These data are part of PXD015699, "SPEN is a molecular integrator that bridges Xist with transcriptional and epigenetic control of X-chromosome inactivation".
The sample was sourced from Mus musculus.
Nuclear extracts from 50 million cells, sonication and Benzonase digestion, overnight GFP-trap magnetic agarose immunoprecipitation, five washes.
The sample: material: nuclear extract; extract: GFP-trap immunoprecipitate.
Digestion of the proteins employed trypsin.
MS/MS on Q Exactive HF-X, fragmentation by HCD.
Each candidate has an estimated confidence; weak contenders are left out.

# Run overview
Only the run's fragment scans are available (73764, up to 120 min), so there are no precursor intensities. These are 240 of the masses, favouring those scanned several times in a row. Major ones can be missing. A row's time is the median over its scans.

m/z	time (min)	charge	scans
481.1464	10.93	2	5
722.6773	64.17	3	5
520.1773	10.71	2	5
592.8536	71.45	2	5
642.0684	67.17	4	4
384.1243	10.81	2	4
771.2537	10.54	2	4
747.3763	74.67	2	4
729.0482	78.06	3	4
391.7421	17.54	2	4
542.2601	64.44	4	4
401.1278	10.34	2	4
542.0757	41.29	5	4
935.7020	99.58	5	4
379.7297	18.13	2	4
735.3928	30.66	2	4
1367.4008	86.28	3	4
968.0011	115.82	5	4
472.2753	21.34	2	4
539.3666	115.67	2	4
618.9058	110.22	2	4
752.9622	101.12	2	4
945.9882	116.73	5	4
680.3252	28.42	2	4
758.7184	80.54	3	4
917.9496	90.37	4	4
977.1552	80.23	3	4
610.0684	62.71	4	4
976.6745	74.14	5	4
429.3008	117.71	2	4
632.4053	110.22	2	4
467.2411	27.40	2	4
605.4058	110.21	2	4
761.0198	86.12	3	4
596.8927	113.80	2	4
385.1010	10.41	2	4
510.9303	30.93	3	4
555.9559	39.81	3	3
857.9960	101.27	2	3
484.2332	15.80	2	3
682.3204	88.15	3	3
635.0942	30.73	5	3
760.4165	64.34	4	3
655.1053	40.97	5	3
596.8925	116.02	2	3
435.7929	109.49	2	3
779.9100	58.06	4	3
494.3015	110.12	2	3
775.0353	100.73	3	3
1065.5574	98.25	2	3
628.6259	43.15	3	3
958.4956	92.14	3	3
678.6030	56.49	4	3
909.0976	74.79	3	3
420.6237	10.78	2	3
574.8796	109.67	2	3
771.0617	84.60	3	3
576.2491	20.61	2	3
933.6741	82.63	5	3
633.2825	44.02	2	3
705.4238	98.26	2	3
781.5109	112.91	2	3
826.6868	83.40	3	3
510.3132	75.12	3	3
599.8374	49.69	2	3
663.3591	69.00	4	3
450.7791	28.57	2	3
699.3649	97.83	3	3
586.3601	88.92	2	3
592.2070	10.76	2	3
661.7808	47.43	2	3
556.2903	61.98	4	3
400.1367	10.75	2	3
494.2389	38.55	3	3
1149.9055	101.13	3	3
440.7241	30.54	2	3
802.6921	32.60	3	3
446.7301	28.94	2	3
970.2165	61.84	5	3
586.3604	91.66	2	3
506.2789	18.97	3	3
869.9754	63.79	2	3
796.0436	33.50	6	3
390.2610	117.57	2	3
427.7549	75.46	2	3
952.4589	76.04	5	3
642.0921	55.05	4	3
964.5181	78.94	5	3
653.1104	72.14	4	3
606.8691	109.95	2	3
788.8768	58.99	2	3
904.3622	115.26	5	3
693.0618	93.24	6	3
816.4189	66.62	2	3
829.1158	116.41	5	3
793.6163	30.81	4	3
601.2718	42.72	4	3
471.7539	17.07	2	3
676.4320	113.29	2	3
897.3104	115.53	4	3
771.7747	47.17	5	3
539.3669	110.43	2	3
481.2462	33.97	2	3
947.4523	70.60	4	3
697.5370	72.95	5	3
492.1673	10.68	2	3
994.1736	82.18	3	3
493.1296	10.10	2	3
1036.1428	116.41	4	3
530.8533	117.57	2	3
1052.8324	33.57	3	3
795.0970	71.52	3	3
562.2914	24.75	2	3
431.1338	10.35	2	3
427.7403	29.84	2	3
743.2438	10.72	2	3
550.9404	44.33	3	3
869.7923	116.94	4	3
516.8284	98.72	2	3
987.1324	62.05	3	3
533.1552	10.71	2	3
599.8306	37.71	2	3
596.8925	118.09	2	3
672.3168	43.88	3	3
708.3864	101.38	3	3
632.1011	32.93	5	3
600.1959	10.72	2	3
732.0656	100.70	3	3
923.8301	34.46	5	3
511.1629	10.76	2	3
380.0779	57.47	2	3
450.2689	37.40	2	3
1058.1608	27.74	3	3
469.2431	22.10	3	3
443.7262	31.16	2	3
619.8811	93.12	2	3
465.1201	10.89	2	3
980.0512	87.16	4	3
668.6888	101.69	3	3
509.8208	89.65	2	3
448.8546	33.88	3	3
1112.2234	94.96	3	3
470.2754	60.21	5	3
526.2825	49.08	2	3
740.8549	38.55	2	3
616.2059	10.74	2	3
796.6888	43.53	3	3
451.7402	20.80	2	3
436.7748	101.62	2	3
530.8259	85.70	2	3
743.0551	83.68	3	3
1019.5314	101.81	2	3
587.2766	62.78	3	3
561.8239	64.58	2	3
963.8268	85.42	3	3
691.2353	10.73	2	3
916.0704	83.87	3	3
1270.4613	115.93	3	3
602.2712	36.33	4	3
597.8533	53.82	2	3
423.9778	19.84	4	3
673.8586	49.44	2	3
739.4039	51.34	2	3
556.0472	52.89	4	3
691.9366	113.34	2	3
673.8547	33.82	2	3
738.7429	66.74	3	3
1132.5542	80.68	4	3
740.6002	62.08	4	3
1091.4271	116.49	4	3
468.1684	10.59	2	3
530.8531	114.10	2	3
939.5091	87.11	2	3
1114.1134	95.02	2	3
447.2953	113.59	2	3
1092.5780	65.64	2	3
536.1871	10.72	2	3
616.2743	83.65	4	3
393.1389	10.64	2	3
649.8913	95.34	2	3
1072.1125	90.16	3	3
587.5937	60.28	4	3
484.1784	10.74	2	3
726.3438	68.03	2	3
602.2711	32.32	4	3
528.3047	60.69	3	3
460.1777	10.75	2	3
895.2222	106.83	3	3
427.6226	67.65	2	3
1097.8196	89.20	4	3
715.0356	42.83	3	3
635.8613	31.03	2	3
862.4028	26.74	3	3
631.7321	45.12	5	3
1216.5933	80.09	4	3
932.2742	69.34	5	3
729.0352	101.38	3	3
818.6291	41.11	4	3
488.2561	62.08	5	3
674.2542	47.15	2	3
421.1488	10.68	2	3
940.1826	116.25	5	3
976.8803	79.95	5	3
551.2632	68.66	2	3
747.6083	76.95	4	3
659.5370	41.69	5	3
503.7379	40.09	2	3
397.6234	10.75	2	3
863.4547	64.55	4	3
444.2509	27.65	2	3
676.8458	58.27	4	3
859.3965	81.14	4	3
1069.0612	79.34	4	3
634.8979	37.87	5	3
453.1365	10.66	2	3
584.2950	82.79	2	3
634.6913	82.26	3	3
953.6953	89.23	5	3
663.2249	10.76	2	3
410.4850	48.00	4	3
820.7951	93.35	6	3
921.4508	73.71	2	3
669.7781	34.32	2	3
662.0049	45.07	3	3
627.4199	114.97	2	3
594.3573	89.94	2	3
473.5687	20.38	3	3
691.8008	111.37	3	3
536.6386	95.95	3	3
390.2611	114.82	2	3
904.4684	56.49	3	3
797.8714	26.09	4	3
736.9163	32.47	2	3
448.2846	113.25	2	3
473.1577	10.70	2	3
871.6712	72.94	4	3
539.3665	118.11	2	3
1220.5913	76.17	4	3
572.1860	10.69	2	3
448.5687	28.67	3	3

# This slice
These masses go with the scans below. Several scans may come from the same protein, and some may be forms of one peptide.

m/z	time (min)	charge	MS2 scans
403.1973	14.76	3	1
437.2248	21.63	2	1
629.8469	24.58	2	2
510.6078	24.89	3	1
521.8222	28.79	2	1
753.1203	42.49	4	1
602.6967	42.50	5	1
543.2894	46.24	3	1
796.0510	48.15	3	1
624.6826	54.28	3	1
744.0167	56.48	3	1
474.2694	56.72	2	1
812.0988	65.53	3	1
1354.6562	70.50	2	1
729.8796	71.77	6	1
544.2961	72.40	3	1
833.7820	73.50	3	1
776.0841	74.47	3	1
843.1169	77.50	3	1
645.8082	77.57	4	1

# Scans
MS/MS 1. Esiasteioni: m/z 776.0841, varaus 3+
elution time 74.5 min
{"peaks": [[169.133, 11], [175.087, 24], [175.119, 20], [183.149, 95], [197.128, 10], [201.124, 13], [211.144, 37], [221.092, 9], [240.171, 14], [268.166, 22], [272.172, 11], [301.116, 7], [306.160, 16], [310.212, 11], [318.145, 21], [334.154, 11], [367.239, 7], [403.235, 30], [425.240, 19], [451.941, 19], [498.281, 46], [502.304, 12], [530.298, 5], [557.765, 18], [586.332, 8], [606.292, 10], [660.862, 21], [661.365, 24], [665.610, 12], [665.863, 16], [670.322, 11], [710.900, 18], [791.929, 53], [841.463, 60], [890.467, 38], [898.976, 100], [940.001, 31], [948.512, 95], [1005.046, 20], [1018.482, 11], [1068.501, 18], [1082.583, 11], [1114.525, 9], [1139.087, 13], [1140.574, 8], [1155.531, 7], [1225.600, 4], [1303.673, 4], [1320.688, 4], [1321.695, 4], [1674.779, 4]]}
Top candidate: YGPIVDVYVPLDFYTRRPR [0.99]
Identified fragments:
mz,ion
175.12,y1
272.17,y2
498.28,y7 2+
660.86,y10 2+
791.93,y12 2+
841.46,y13 2+
898.98,y14 2+
948.51,y15 2+
1005.05,y16 2+
221.09,b2
318.15,b3
530.30,b5
890.47,y14-NH3 2+
940.00,y15-NH3 2+
502.30,a5
169.13,internal VP-CO
183.15,internal PI-CO
197.13,internal VP
211.14,internal PI
268.17,internal GPI
310.21,internal PIV
425.24,internal PIVD
661.37,y10 2+ isotope

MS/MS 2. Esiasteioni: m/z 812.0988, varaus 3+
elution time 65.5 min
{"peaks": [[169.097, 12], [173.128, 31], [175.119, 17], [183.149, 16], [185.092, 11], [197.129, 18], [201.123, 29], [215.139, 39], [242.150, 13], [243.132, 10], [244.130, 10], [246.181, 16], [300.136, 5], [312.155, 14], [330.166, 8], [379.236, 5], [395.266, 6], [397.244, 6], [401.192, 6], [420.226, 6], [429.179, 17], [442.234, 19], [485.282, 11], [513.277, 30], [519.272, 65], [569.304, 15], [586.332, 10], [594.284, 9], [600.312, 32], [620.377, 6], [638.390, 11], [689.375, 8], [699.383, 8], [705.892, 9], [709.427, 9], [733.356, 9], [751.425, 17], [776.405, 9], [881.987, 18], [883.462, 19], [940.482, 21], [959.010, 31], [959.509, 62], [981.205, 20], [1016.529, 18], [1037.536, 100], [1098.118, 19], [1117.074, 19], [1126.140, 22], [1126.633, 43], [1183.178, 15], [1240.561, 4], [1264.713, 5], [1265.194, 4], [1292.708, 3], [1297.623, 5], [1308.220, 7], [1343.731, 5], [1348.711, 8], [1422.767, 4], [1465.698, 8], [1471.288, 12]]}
Top candidate: unassigned

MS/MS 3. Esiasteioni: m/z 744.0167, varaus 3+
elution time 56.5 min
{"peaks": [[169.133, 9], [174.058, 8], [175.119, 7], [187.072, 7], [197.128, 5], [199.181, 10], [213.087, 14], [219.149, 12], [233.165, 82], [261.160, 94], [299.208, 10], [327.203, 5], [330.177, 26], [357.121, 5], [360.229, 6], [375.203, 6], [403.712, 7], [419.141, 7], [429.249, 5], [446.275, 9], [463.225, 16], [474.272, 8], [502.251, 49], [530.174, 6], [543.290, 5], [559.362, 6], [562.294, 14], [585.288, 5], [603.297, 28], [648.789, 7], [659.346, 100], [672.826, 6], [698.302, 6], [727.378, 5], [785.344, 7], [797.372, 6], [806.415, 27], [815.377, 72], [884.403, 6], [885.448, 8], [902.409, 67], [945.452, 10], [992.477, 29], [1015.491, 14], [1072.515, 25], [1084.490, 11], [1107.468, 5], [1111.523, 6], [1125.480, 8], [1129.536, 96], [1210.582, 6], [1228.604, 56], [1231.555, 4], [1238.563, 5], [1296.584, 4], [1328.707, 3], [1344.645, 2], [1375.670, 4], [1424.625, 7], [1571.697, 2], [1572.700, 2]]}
Top candidate: GAPDPRVDDDSLGEFPVSNSR [0.90]
Identified fragments:
mz,ion
175.12,y1
463.23,y4
562.29,y5
659.35,y6
330.18,y6 2+
806.42,y7
403.71,y7 2+
992.48,y9
945.45,y17 2+
1125.48,b11
1238.56,b12
1424.63,b14
1571.70,b15
1107.47,b11-H2O
1572.70,b15 isotope
Probably mixed in: IFVGGLSPDTPEEK/2 at m/z 744.88, with b2 261.16, b3 360.23, b5 474.27, y4 502.25, y5 603.30, y7 815.38, y8 902.41, y9 1015.49, y10 1072.52, y11 1129.54, y12 1228.60, y13 1375.67

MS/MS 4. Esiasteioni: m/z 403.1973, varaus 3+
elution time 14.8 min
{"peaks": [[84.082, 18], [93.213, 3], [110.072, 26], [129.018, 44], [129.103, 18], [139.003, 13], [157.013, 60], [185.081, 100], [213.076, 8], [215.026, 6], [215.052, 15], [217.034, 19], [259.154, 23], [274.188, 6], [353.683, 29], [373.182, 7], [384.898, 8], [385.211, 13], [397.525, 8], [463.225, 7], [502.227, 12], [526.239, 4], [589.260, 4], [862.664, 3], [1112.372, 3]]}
Top candidate: RESESRGSSGR [0.99]
Identified fragments:
mz,ion
463.23,y5
353.68,y7 2+
526.24,y10 2+
373.18,b3
502.23,b4
589.26,b5
397.53,precursor-NH3 3+

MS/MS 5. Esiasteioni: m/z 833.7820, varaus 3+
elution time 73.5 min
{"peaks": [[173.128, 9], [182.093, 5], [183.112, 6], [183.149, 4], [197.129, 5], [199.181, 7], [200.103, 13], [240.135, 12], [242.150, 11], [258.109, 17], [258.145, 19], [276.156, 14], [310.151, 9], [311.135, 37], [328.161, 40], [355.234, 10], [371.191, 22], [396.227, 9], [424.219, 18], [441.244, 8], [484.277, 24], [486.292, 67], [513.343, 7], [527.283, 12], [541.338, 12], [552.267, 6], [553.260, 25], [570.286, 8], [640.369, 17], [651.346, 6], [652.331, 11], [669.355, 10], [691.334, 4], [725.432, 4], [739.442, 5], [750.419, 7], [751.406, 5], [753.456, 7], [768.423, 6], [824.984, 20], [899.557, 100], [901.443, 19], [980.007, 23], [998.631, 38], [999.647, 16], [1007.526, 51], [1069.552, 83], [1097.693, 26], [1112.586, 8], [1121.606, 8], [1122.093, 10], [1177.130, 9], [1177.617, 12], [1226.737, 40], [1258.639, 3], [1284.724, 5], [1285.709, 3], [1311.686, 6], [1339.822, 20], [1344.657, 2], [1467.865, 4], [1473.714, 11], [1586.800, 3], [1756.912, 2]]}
Top candidate: KEGLISQDGSSLEALLRTDPLEK [0.90]
Identified fragments:
mz,ion
276.16,y2
486.29,y4
1284.72,y11
980.01,y18 2+
1121.61,y21 2+
258.15,b2
541.34,b5
1344.66,b13
1007.53,b19 2+
1112.59,b21 2+
1177.13,b22 2+
1177.62,y22-NH3 2+
240.14,b2-H2O
513.34,a5
Probably mixed in: QAQIEVVPSASALIIK/2 at m/z 833.99, with b2 200.10, b3 328.16, b4 441.24, b5 570.29, b6 669.36, b7 768.42, y9 899.56, y10 998.63, y11 1097.69, y12 1226.74, y13 1339.82

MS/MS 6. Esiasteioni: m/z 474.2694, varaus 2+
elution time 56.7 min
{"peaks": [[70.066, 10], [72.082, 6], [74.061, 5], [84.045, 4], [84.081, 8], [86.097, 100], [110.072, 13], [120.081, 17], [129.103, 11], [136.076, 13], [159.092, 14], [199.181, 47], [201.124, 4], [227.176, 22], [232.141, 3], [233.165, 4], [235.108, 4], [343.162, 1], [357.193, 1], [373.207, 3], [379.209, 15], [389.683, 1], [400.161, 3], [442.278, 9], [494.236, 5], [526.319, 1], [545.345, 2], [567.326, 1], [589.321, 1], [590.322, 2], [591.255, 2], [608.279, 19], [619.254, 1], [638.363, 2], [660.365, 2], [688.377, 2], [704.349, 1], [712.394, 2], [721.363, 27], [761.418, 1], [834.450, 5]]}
Top candidate: LLINDFGR [0.99]
Identified fragments:
mz,ion
232.14,y2
379.21,y3
494.24,y4
608.28,y5
721.36,y6
834.45,y7
227.18,b2
591.26,y5-NH3
199.18,a2
343.16,internal IND
86.10,imm(L/I)
120.08,imm(F)

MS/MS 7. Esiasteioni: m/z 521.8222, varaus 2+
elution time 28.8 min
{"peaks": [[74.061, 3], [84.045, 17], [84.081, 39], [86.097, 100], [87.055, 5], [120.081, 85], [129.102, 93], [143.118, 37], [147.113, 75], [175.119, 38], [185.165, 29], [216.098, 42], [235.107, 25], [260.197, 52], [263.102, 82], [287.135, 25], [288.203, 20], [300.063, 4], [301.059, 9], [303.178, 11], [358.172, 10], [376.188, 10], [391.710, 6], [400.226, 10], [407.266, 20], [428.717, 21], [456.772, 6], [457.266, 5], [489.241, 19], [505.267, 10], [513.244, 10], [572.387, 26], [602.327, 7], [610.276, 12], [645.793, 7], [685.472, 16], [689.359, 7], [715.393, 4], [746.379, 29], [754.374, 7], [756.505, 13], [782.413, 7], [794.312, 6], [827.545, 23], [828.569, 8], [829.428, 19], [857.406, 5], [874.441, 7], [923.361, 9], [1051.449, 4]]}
Top candidate: SQAALGVLRK [0.99]
Identified fragments:
mz,ion
147.11,y1
572.39,y5
685.47,y6
756.51,y7
827.55,y8
216.10,b2
287.14,b3
358.17,b4
129.10,y1-H2O
84.05,imm(Q-NH3)
84.08,imm(K-NH3)
86.10,imm(L/I)

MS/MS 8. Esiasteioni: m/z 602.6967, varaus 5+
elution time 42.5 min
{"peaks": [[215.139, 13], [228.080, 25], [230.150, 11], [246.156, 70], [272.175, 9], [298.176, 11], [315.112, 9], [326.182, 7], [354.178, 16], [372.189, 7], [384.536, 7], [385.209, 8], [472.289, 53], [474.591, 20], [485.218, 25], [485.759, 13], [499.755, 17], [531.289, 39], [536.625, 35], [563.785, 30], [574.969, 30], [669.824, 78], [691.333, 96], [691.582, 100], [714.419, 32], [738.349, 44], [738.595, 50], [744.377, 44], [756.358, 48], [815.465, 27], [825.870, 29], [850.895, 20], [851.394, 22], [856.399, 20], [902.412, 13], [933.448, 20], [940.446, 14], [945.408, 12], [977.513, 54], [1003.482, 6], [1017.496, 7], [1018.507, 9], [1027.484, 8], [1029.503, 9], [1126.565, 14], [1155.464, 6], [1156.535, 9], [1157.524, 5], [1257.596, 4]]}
Top candidate: TTLKGDQSWITKHDDSEDHTIEPLSR [0.90]
Identified fragments:
mz,ion
472.29,y4
714.42,y6
815.47,y7
825.87,y14 2+
940.45,y16 2+
1017.50,b9
298.18,b3-H2O
1018.51,b9 isotope

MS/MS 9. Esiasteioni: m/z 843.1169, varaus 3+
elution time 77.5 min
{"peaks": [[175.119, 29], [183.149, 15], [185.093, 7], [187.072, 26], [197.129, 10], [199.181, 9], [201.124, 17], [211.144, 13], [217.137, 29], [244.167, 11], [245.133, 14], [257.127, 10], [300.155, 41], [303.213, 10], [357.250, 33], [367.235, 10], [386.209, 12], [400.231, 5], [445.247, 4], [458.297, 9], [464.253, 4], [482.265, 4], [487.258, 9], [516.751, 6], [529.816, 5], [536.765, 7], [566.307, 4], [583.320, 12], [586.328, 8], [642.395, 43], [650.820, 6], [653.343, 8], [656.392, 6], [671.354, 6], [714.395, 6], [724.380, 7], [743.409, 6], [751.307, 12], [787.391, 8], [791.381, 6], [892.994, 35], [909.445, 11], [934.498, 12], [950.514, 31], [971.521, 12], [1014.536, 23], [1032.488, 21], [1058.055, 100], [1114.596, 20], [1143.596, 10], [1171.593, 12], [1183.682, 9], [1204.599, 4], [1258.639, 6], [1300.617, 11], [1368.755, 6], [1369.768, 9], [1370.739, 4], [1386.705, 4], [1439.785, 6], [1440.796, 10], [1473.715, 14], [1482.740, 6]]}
Top candidate: EGLISQDGSSLEALLRTDPLEKR [0.99]
Identified fragments:
mz,ion
175.12,y1
303.21,y2
642.40,y5
656.39,y11 2+
1440.80,y12
892.99,y16 2+
950.51,y17 2+
1014.54,y18 2+
1058.06,y19 2+
1114.60,y20 2+
187.07,b2
300.16,b3
482.27,b5-H2O
183.15,internal PL-CO
201.12,internal IS
211.14,internal PL

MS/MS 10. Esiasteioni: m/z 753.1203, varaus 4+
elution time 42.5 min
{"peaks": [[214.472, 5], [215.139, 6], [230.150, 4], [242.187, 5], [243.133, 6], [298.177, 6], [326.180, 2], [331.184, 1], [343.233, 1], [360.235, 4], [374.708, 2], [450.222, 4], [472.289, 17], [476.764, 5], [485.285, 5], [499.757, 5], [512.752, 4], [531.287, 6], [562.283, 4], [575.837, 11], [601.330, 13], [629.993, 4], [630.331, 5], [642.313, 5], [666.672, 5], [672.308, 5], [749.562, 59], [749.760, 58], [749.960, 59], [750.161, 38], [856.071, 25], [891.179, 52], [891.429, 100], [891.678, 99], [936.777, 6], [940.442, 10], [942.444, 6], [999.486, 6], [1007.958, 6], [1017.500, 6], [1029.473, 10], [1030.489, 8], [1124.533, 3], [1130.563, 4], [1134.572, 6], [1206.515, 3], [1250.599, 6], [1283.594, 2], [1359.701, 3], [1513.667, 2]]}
The same neutral mass as scan 8, in a different charge state and at about the same time. Recurring here: that scan's b9, y4 and y16 2+.
Top candidate: TTLKGDQSWITKHDDSEDHTIEPLSR [0.90]
Identified fragments:
mz,ion
472.29,y4
601.33,y5
476.76,y8 2+
642.31,y11 2+
1513.67,y13
940.44,y16 2+
1283.59,y22 2+
856.07,y22 3+
1017.50,b9
1029.47,b18 2+
1124.53,y19-H2O 2+
298.18,b3-H2O
999.49,b9-H2O

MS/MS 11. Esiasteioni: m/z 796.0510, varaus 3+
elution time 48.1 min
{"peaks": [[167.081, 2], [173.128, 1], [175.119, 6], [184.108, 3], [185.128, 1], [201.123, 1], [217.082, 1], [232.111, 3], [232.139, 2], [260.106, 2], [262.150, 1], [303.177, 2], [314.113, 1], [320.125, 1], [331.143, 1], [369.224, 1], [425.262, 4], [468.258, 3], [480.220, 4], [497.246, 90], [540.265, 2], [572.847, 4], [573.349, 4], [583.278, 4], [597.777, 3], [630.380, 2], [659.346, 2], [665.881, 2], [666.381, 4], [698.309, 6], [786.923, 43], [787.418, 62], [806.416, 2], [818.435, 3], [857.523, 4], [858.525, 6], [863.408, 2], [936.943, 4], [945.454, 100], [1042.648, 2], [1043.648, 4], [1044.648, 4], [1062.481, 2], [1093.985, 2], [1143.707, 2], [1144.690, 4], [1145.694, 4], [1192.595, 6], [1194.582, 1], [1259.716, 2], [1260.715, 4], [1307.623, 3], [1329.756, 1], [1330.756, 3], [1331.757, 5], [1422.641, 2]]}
Against scan 3, this peptide measures about 156.10 Da heavier. The peaks in common include that scan's y1, y6, y7 and y17 2+.
Top candidate: RGAPDPRVDDDSLGEFPVSNSR [0.90]
Identified fragments:
mz,ion
175.12,y1
262.15,y2
659.35,y6
806.42,y7
1192.60,y11
1307.62,y12
1422.64,y13
945.45,y17 2+
497.25,b5
540.27,b10 2+
597.78,b11 2+
936.94,y17-NH3 2+
480.22,b5-NH3
173.13,internal SL-CO
201.12,internal SL
468.26,internal DPRV
698.31,internal PRVDDD

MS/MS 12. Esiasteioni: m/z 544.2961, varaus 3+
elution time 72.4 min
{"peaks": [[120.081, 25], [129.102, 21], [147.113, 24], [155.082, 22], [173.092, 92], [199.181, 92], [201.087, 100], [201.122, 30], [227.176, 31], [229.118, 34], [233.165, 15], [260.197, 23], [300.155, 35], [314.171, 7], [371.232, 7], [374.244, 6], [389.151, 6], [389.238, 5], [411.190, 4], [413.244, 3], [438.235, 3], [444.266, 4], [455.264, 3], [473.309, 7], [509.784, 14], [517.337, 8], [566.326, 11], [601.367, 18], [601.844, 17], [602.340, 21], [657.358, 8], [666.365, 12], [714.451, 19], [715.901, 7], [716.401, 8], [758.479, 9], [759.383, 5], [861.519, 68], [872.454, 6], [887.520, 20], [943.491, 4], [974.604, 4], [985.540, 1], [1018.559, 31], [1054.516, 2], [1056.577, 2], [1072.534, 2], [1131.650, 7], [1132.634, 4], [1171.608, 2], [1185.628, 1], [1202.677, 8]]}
Top candidate: AEVEAIMEQLKELK [0.99]
Identified fragments:
mz,ion
147.11,y1
260.20,y2
389.24,y3
517.34,y4
758.48,y6
887.52,y7
444.27,y7 2+
1018.56,y8
509.78,y8 2+
1131.65,y9
566.33,y9 2+
1202.68,y10
601.84,y10 2+
666.37,y11 2+
715.90,y12 2+
201.09,b2
300.16,b3
129.10,y1-H2O
371.23,y3-H2O
657.36,y11-H2O 2+
411.19,b4-H2O
173.09,a2
201.12,internal EV-CO
229.12,internal EV
314.17,internal EAI
389.15,internal MEQ
602.34,y10 2+ isotope
716.40,y12 2+ isotope
Probably mixed in: LIFLQNVIK/2 at m/z 544.35, with b2 227.18, b3 374.24, y4 473.31, y5 601.37, y6 714.45, y7 861.52, y8 974.60

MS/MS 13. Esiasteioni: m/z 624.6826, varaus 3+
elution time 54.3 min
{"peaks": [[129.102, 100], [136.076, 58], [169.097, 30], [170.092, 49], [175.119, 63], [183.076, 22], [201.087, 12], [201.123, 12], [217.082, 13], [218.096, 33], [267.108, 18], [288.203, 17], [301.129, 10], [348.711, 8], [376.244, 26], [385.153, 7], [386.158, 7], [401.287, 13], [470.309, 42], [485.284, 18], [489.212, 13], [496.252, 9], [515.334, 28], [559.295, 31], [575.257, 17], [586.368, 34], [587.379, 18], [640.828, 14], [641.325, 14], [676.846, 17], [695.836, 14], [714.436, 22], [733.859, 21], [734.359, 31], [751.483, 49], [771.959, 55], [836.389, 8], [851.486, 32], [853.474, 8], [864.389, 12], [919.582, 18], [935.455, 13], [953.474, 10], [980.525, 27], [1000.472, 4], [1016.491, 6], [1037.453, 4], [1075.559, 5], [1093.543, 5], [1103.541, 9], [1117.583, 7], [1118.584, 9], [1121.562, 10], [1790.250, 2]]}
Top candidate: EAEPAAREVPAPALPVVR [0.90]
Identified fragments:
mz,ion
175.12,y1
470.31,y4
751.48,y7
376.24,y7 2+
919.58,y9
771.96,y15 2+
201.09,b2
953.47,b9
1121.56,b11
714.44,y14-H2O 2+
183.08,b2-H2O
836.39,b8-H2O
935.46,b9-H2O
1103.54,b11-H2O

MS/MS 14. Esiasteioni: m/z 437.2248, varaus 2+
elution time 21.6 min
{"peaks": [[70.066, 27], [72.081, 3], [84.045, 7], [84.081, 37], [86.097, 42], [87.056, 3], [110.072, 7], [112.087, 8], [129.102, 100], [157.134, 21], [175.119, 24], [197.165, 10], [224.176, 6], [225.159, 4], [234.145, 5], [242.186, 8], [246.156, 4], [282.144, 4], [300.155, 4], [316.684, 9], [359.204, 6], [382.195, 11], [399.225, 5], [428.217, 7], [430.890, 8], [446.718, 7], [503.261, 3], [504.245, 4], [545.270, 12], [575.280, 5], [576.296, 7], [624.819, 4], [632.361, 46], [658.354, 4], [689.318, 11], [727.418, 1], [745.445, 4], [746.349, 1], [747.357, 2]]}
Top candidate: ALNAEEAR [0.80]
Identified fragments:
mz,ion
175.12,y1
246.16,y2
504.25,y4
575.28,y5
689.32,y6
282.14,b3-NH3
157.13,a2
428.22,precursor-H2O 2+
84.05,imm(E-H2O)
86.10,imm(L/I)
87.06,imm(N)
112.09,imm(R-NH3)

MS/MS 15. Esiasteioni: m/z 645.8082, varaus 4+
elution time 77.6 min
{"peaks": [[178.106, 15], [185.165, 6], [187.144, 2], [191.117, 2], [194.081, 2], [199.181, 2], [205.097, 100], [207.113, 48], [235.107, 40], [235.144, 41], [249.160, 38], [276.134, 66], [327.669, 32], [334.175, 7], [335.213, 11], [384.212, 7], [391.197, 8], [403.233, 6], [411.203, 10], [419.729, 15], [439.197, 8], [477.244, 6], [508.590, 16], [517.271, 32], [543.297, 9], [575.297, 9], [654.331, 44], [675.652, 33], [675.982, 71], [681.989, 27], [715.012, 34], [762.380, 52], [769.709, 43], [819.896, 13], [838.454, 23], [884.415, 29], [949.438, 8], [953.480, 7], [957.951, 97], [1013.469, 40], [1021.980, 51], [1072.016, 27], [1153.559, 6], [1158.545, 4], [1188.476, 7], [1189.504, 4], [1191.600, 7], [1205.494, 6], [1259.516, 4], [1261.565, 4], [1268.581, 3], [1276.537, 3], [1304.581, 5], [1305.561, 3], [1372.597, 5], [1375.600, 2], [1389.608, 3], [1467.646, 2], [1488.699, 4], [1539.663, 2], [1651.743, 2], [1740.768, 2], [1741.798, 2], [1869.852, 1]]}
Top candidate: GFAYVQFEDVRDAEDALHNLDR [0.99]
Identified fragments:
mz,ion
403.23,y3
517.27,y4
654.33,y5
327.67,y5 2+
384.21,y6 2+
838.45,y7
419.73,y7 2+
953.48,y8
477.24,y8 2+
1153.56,y10
1268.58,y11
762.38,y13 2+
508.59,y13 3+
819.90,y14 2+
884.42,y15 2+
957.95,y16 2+
1021.98,y17 2+
205.10,b2
276.13,b3
439.20,b4
949.44,y16-NH3 2+
1013.47,y17-NH3 2+
411.20,a4
207.11,internal AY-CO
235.11,internal AY
334.18,internal AYV
391.20,internal YVQ

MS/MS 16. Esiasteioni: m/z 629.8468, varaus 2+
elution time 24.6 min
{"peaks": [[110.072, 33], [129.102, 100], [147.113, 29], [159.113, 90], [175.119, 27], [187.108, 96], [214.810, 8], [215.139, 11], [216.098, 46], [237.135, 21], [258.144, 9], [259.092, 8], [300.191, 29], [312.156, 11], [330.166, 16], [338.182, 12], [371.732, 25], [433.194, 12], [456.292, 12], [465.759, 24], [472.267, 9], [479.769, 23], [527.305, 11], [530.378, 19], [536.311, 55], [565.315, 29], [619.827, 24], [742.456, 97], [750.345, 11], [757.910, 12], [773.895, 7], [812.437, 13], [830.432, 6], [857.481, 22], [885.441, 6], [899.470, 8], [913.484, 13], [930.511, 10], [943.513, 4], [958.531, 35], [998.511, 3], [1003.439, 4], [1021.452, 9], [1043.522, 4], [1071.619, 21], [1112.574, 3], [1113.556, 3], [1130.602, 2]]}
Top candidate: no confident match
Part of the spectrum fits: SHHAPMSPGSSGGGGQPLAR/3 at m/z 629.97, with y1 175.12, b4 433.19, y4 456.29, y9 812.44, y10 899.47, y12 1043.52

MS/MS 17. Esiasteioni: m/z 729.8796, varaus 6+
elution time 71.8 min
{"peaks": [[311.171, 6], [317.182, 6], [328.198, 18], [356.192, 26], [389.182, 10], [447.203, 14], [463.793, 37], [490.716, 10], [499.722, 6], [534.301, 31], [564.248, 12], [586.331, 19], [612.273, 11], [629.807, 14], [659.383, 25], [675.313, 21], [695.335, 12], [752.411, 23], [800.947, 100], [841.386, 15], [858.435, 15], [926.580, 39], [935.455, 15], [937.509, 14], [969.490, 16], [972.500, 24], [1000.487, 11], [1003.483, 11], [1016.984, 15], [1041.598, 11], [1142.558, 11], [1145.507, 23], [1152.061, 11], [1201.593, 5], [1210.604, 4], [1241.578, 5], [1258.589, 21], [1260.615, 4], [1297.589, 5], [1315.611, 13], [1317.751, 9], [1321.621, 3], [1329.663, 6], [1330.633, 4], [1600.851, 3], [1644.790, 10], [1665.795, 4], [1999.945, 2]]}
Top candidate: LGNAPAEVDEEGKDINPHIPQYISSVPWYIDPSKRPTLK [0.60]
Identified fragments:
mz,ion
926.58,y8
463.79,y8 2+
1041.60,y9
1317.75,y11
659.38,y11 2+
752.41,y12 2+
800.95,y13 2+
534.30,y13 3+
937.51,y16 2+
356.19,b4
1999.95,b19
1000.49,b19 2+
328.20,a4
389.18,internal PQY
447.20,internal PWY
675.31,internal PWYID

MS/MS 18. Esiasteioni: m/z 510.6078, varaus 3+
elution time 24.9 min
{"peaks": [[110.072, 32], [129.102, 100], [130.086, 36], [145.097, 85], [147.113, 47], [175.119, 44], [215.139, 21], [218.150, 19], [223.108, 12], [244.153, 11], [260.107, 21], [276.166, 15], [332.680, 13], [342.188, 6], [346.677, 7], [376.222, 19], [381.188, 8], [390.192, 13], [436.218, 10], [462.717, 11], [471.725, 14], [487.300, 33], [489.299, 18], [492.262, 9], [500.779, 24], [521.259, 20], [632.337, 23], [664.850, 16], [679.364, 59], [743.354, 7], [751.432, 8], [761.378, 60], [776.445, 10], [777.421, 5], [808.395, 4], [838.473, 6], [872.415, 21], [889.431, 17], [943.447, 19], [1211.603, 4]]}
Top candidate: TAPREHSYVLSAAK [0.99]
Identified fragments:
mz,ion
147.11,y1
218.15,y2
145.10,y3 2+
376.22,y4
489.30,y5
751.43,y7
838.47,y8
679.36,y12 2+
346.68,b6 2+
390.19,b7 2+
471.73,b8 2+
521.26,b9 2+
129.10,y1-H2O
130.09,y1-NH3
381.19,b7-H2O 2+
462.72,b8-H2O 2+
110.07,imm(H)

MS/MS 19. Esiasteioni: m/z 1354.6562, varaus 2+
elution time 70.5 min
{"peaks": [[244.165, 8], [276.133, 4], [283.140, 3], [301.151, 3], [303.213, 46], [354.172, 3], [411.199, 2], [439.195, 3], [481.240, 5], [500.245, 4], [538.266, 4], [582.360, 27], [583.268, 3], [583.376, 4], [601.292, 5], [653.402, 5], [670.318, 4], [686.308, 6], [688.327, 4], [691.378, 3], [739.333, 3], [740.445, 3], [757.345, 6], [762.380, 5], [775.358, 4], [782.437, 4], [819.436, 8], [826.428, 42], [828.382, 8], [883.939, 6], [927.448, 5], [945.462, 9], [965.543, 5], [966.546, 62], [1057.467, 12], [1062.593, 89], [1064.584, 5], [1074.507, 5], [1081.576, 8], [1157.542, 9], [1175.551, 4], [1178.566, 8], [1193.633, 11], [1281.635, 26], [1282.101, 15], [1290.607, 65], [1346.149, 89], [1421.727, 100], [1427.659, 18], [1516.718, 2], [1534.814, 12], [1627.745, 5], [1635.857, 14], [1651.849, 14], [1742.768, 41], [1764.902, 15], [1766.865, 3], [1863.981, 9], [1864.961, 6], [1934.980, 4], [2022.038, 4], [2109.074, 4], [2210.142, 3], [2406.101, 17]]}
Compared with scan 15, this peptide measures about 128.09 Da heavier. Shared peaks include scan 15's b3 and b4. Moved by the same mass, divided by the ion's charge: scan 15's y5 to 782.44 (y6 here), y7 to 966.55 (y8 here), y8 to 1081.58 (y9 here), y10 to 1281.64 (y11 here), y13 2+ to 826.43 (y14 2+ here).
Top candidate: GFAYVQFEDVRDAEDALHNLDRK [0.90]
Identified fragments:
mz,ion
303.21,y2
782.44,y6
966.55,y8
1081.58,y9
1281.64,y11
1651.85,y14
826.43,y14 2+
1766.87,y15
883.94,y15 2+
276.13,b3
439.20,b4
538.27,b5
1057.47,b9
1427.66,b12
1627.75,b14
1742.77,b15
2406.10,b21
411.20,a4
1346.15,precursor-NH3 2+
481.24,internal FAYV
Probably mixed in: AAASAQTSSAVETLPMMPPQSAPIQPK/2 at m/z 1355.19, with y2 244.17, b4 301.15, b6 500.25, y5 582.36, b7 601.29, y6 653.40, b8 688.33, b9 775.36, b11 945.46, y9 965.54, y10 1062.59, b12 1074.51, b13 1175.55, y11 1193.63, y13 1421.73, y14 1534.81, y15 1635.86, y16 1764.90, y17 1863.98, y19 2022.04, y20 2109.07

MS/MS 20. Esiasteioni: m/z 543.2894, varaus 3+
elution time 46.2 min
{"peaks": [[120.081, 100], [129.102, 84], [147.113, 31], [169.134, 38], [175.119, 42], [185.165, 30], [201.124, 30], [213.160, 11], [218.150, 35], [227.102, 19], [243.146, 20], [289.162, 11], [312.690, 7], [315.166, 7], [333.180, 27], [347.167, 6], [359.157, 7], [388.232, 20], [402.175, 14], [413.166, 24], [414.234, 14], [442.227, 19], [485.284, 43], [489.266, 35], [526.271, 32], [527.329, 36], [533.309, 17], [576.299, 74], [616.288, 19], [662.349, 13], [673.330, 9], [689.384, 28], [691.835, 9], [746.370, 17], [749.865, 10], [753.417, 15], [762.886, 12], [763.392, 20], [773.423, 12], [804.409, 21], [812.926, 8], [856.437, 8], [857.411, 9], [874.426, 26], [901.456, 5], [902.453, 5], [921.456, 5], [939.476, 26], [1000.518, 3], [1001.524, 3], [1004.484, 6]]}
Top candidate: LKADVPEADLSGVDAK [0.99]
Identified fragments:
mz,ion
147.11,y1
218.15,y2
333.18,y3
489.27,y5
576.30,y6
689.38,y7
804.41,y8
1004.48,y10
312.69,b6 2+
753.42,b7
939.48,b9
129.10,y1-H2O
201.12,y2-NH3
315.17,y3-H2O
414.23,y4-H2O
359.16,internal SGVD
413.17,internal PEAD

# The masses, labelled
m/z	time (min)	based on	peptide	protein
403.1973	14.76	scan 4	RESESRGSSGR	Usp39
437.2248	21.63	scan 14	ALNAEEAR (uncertain)	Slu7, if the peptide is right
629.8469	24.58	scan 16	not assigned	-
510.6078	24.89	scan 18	TAPREHSYVLSAAK	Zfp185
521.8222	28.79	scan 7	SQAALGVLRK	Zfp185
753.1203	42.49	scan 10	TTLKGDQSWITKHDDSEDHTIEPLSR	Zfp185
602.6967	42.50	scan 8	TTLKGDQSWITKHDDSEDHTIEPLSR	Zfp185
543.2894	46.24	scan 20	LKADVPEADLSGVDAK	Smarcal1
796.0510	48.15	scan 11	RGAPDPRVDDDSLGEFPVSNSR	Dpf2
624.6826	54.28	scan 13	EAEPAAREVPAPALPVVR	Usp39
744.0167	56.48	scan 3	GAPDPRVDDDSLGEFPVSNSR	Dpf2
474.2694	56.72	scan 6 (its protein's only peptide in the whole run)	LLINDFGR	Slbp (rests on one peptide)
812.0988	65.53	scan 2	not assigned	-
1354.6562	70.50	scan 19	GFAYVQFEDVRDAEDALHNLDRK	Srsf10
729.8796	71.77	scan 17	LGNAPAEVDEEGKDINPHIPQYISSVPWYIDPSKRPTLK (uncertain)	Slu7, if the peptide is right
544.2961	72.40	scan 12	AEVEAIMEQLKELK	Odf2
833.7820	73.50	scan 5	KEGLISQDGSSLEALLRTDPLEK	Dpf2
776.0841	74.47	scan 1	YGPIVDVYVPLDFYTRRPR	Srsf10
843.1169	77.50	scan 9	EGLISQDGSSLEALLRTDPLEKR	Dpf2
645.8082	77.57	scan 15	GFAYVQFEDVRDAEDALHNLDR	Srsf10

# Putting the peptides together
- Scans 1, 15 and 19: 3 peptides of Serine/arginine-rich splicing factor 10 (Srsf10, Q9R0U0). These scans cover residues 33-74 of its 262 residues.
- Scans 3, 5, 9 and 11: 4 peptides of Zinc finger protein ubi-d4 (Dpf2, Q61103). These scans cover residues 108-152 of its 391 residues.
- Scans 4 and 13: 2 peptides of Ubiquitin carboxyl-terminal hydrolase 39 (Usp39, Q3TIX9). These scans cover residues 17-27 and 53-70 of its 564 residues.
- Scans 7, 8, 10 and 18: 3 peptides of Zinc finger protein 185 (Zfp185, G5E8W8). These scans cover residues 33-58 and 172-195 of its 486 residues.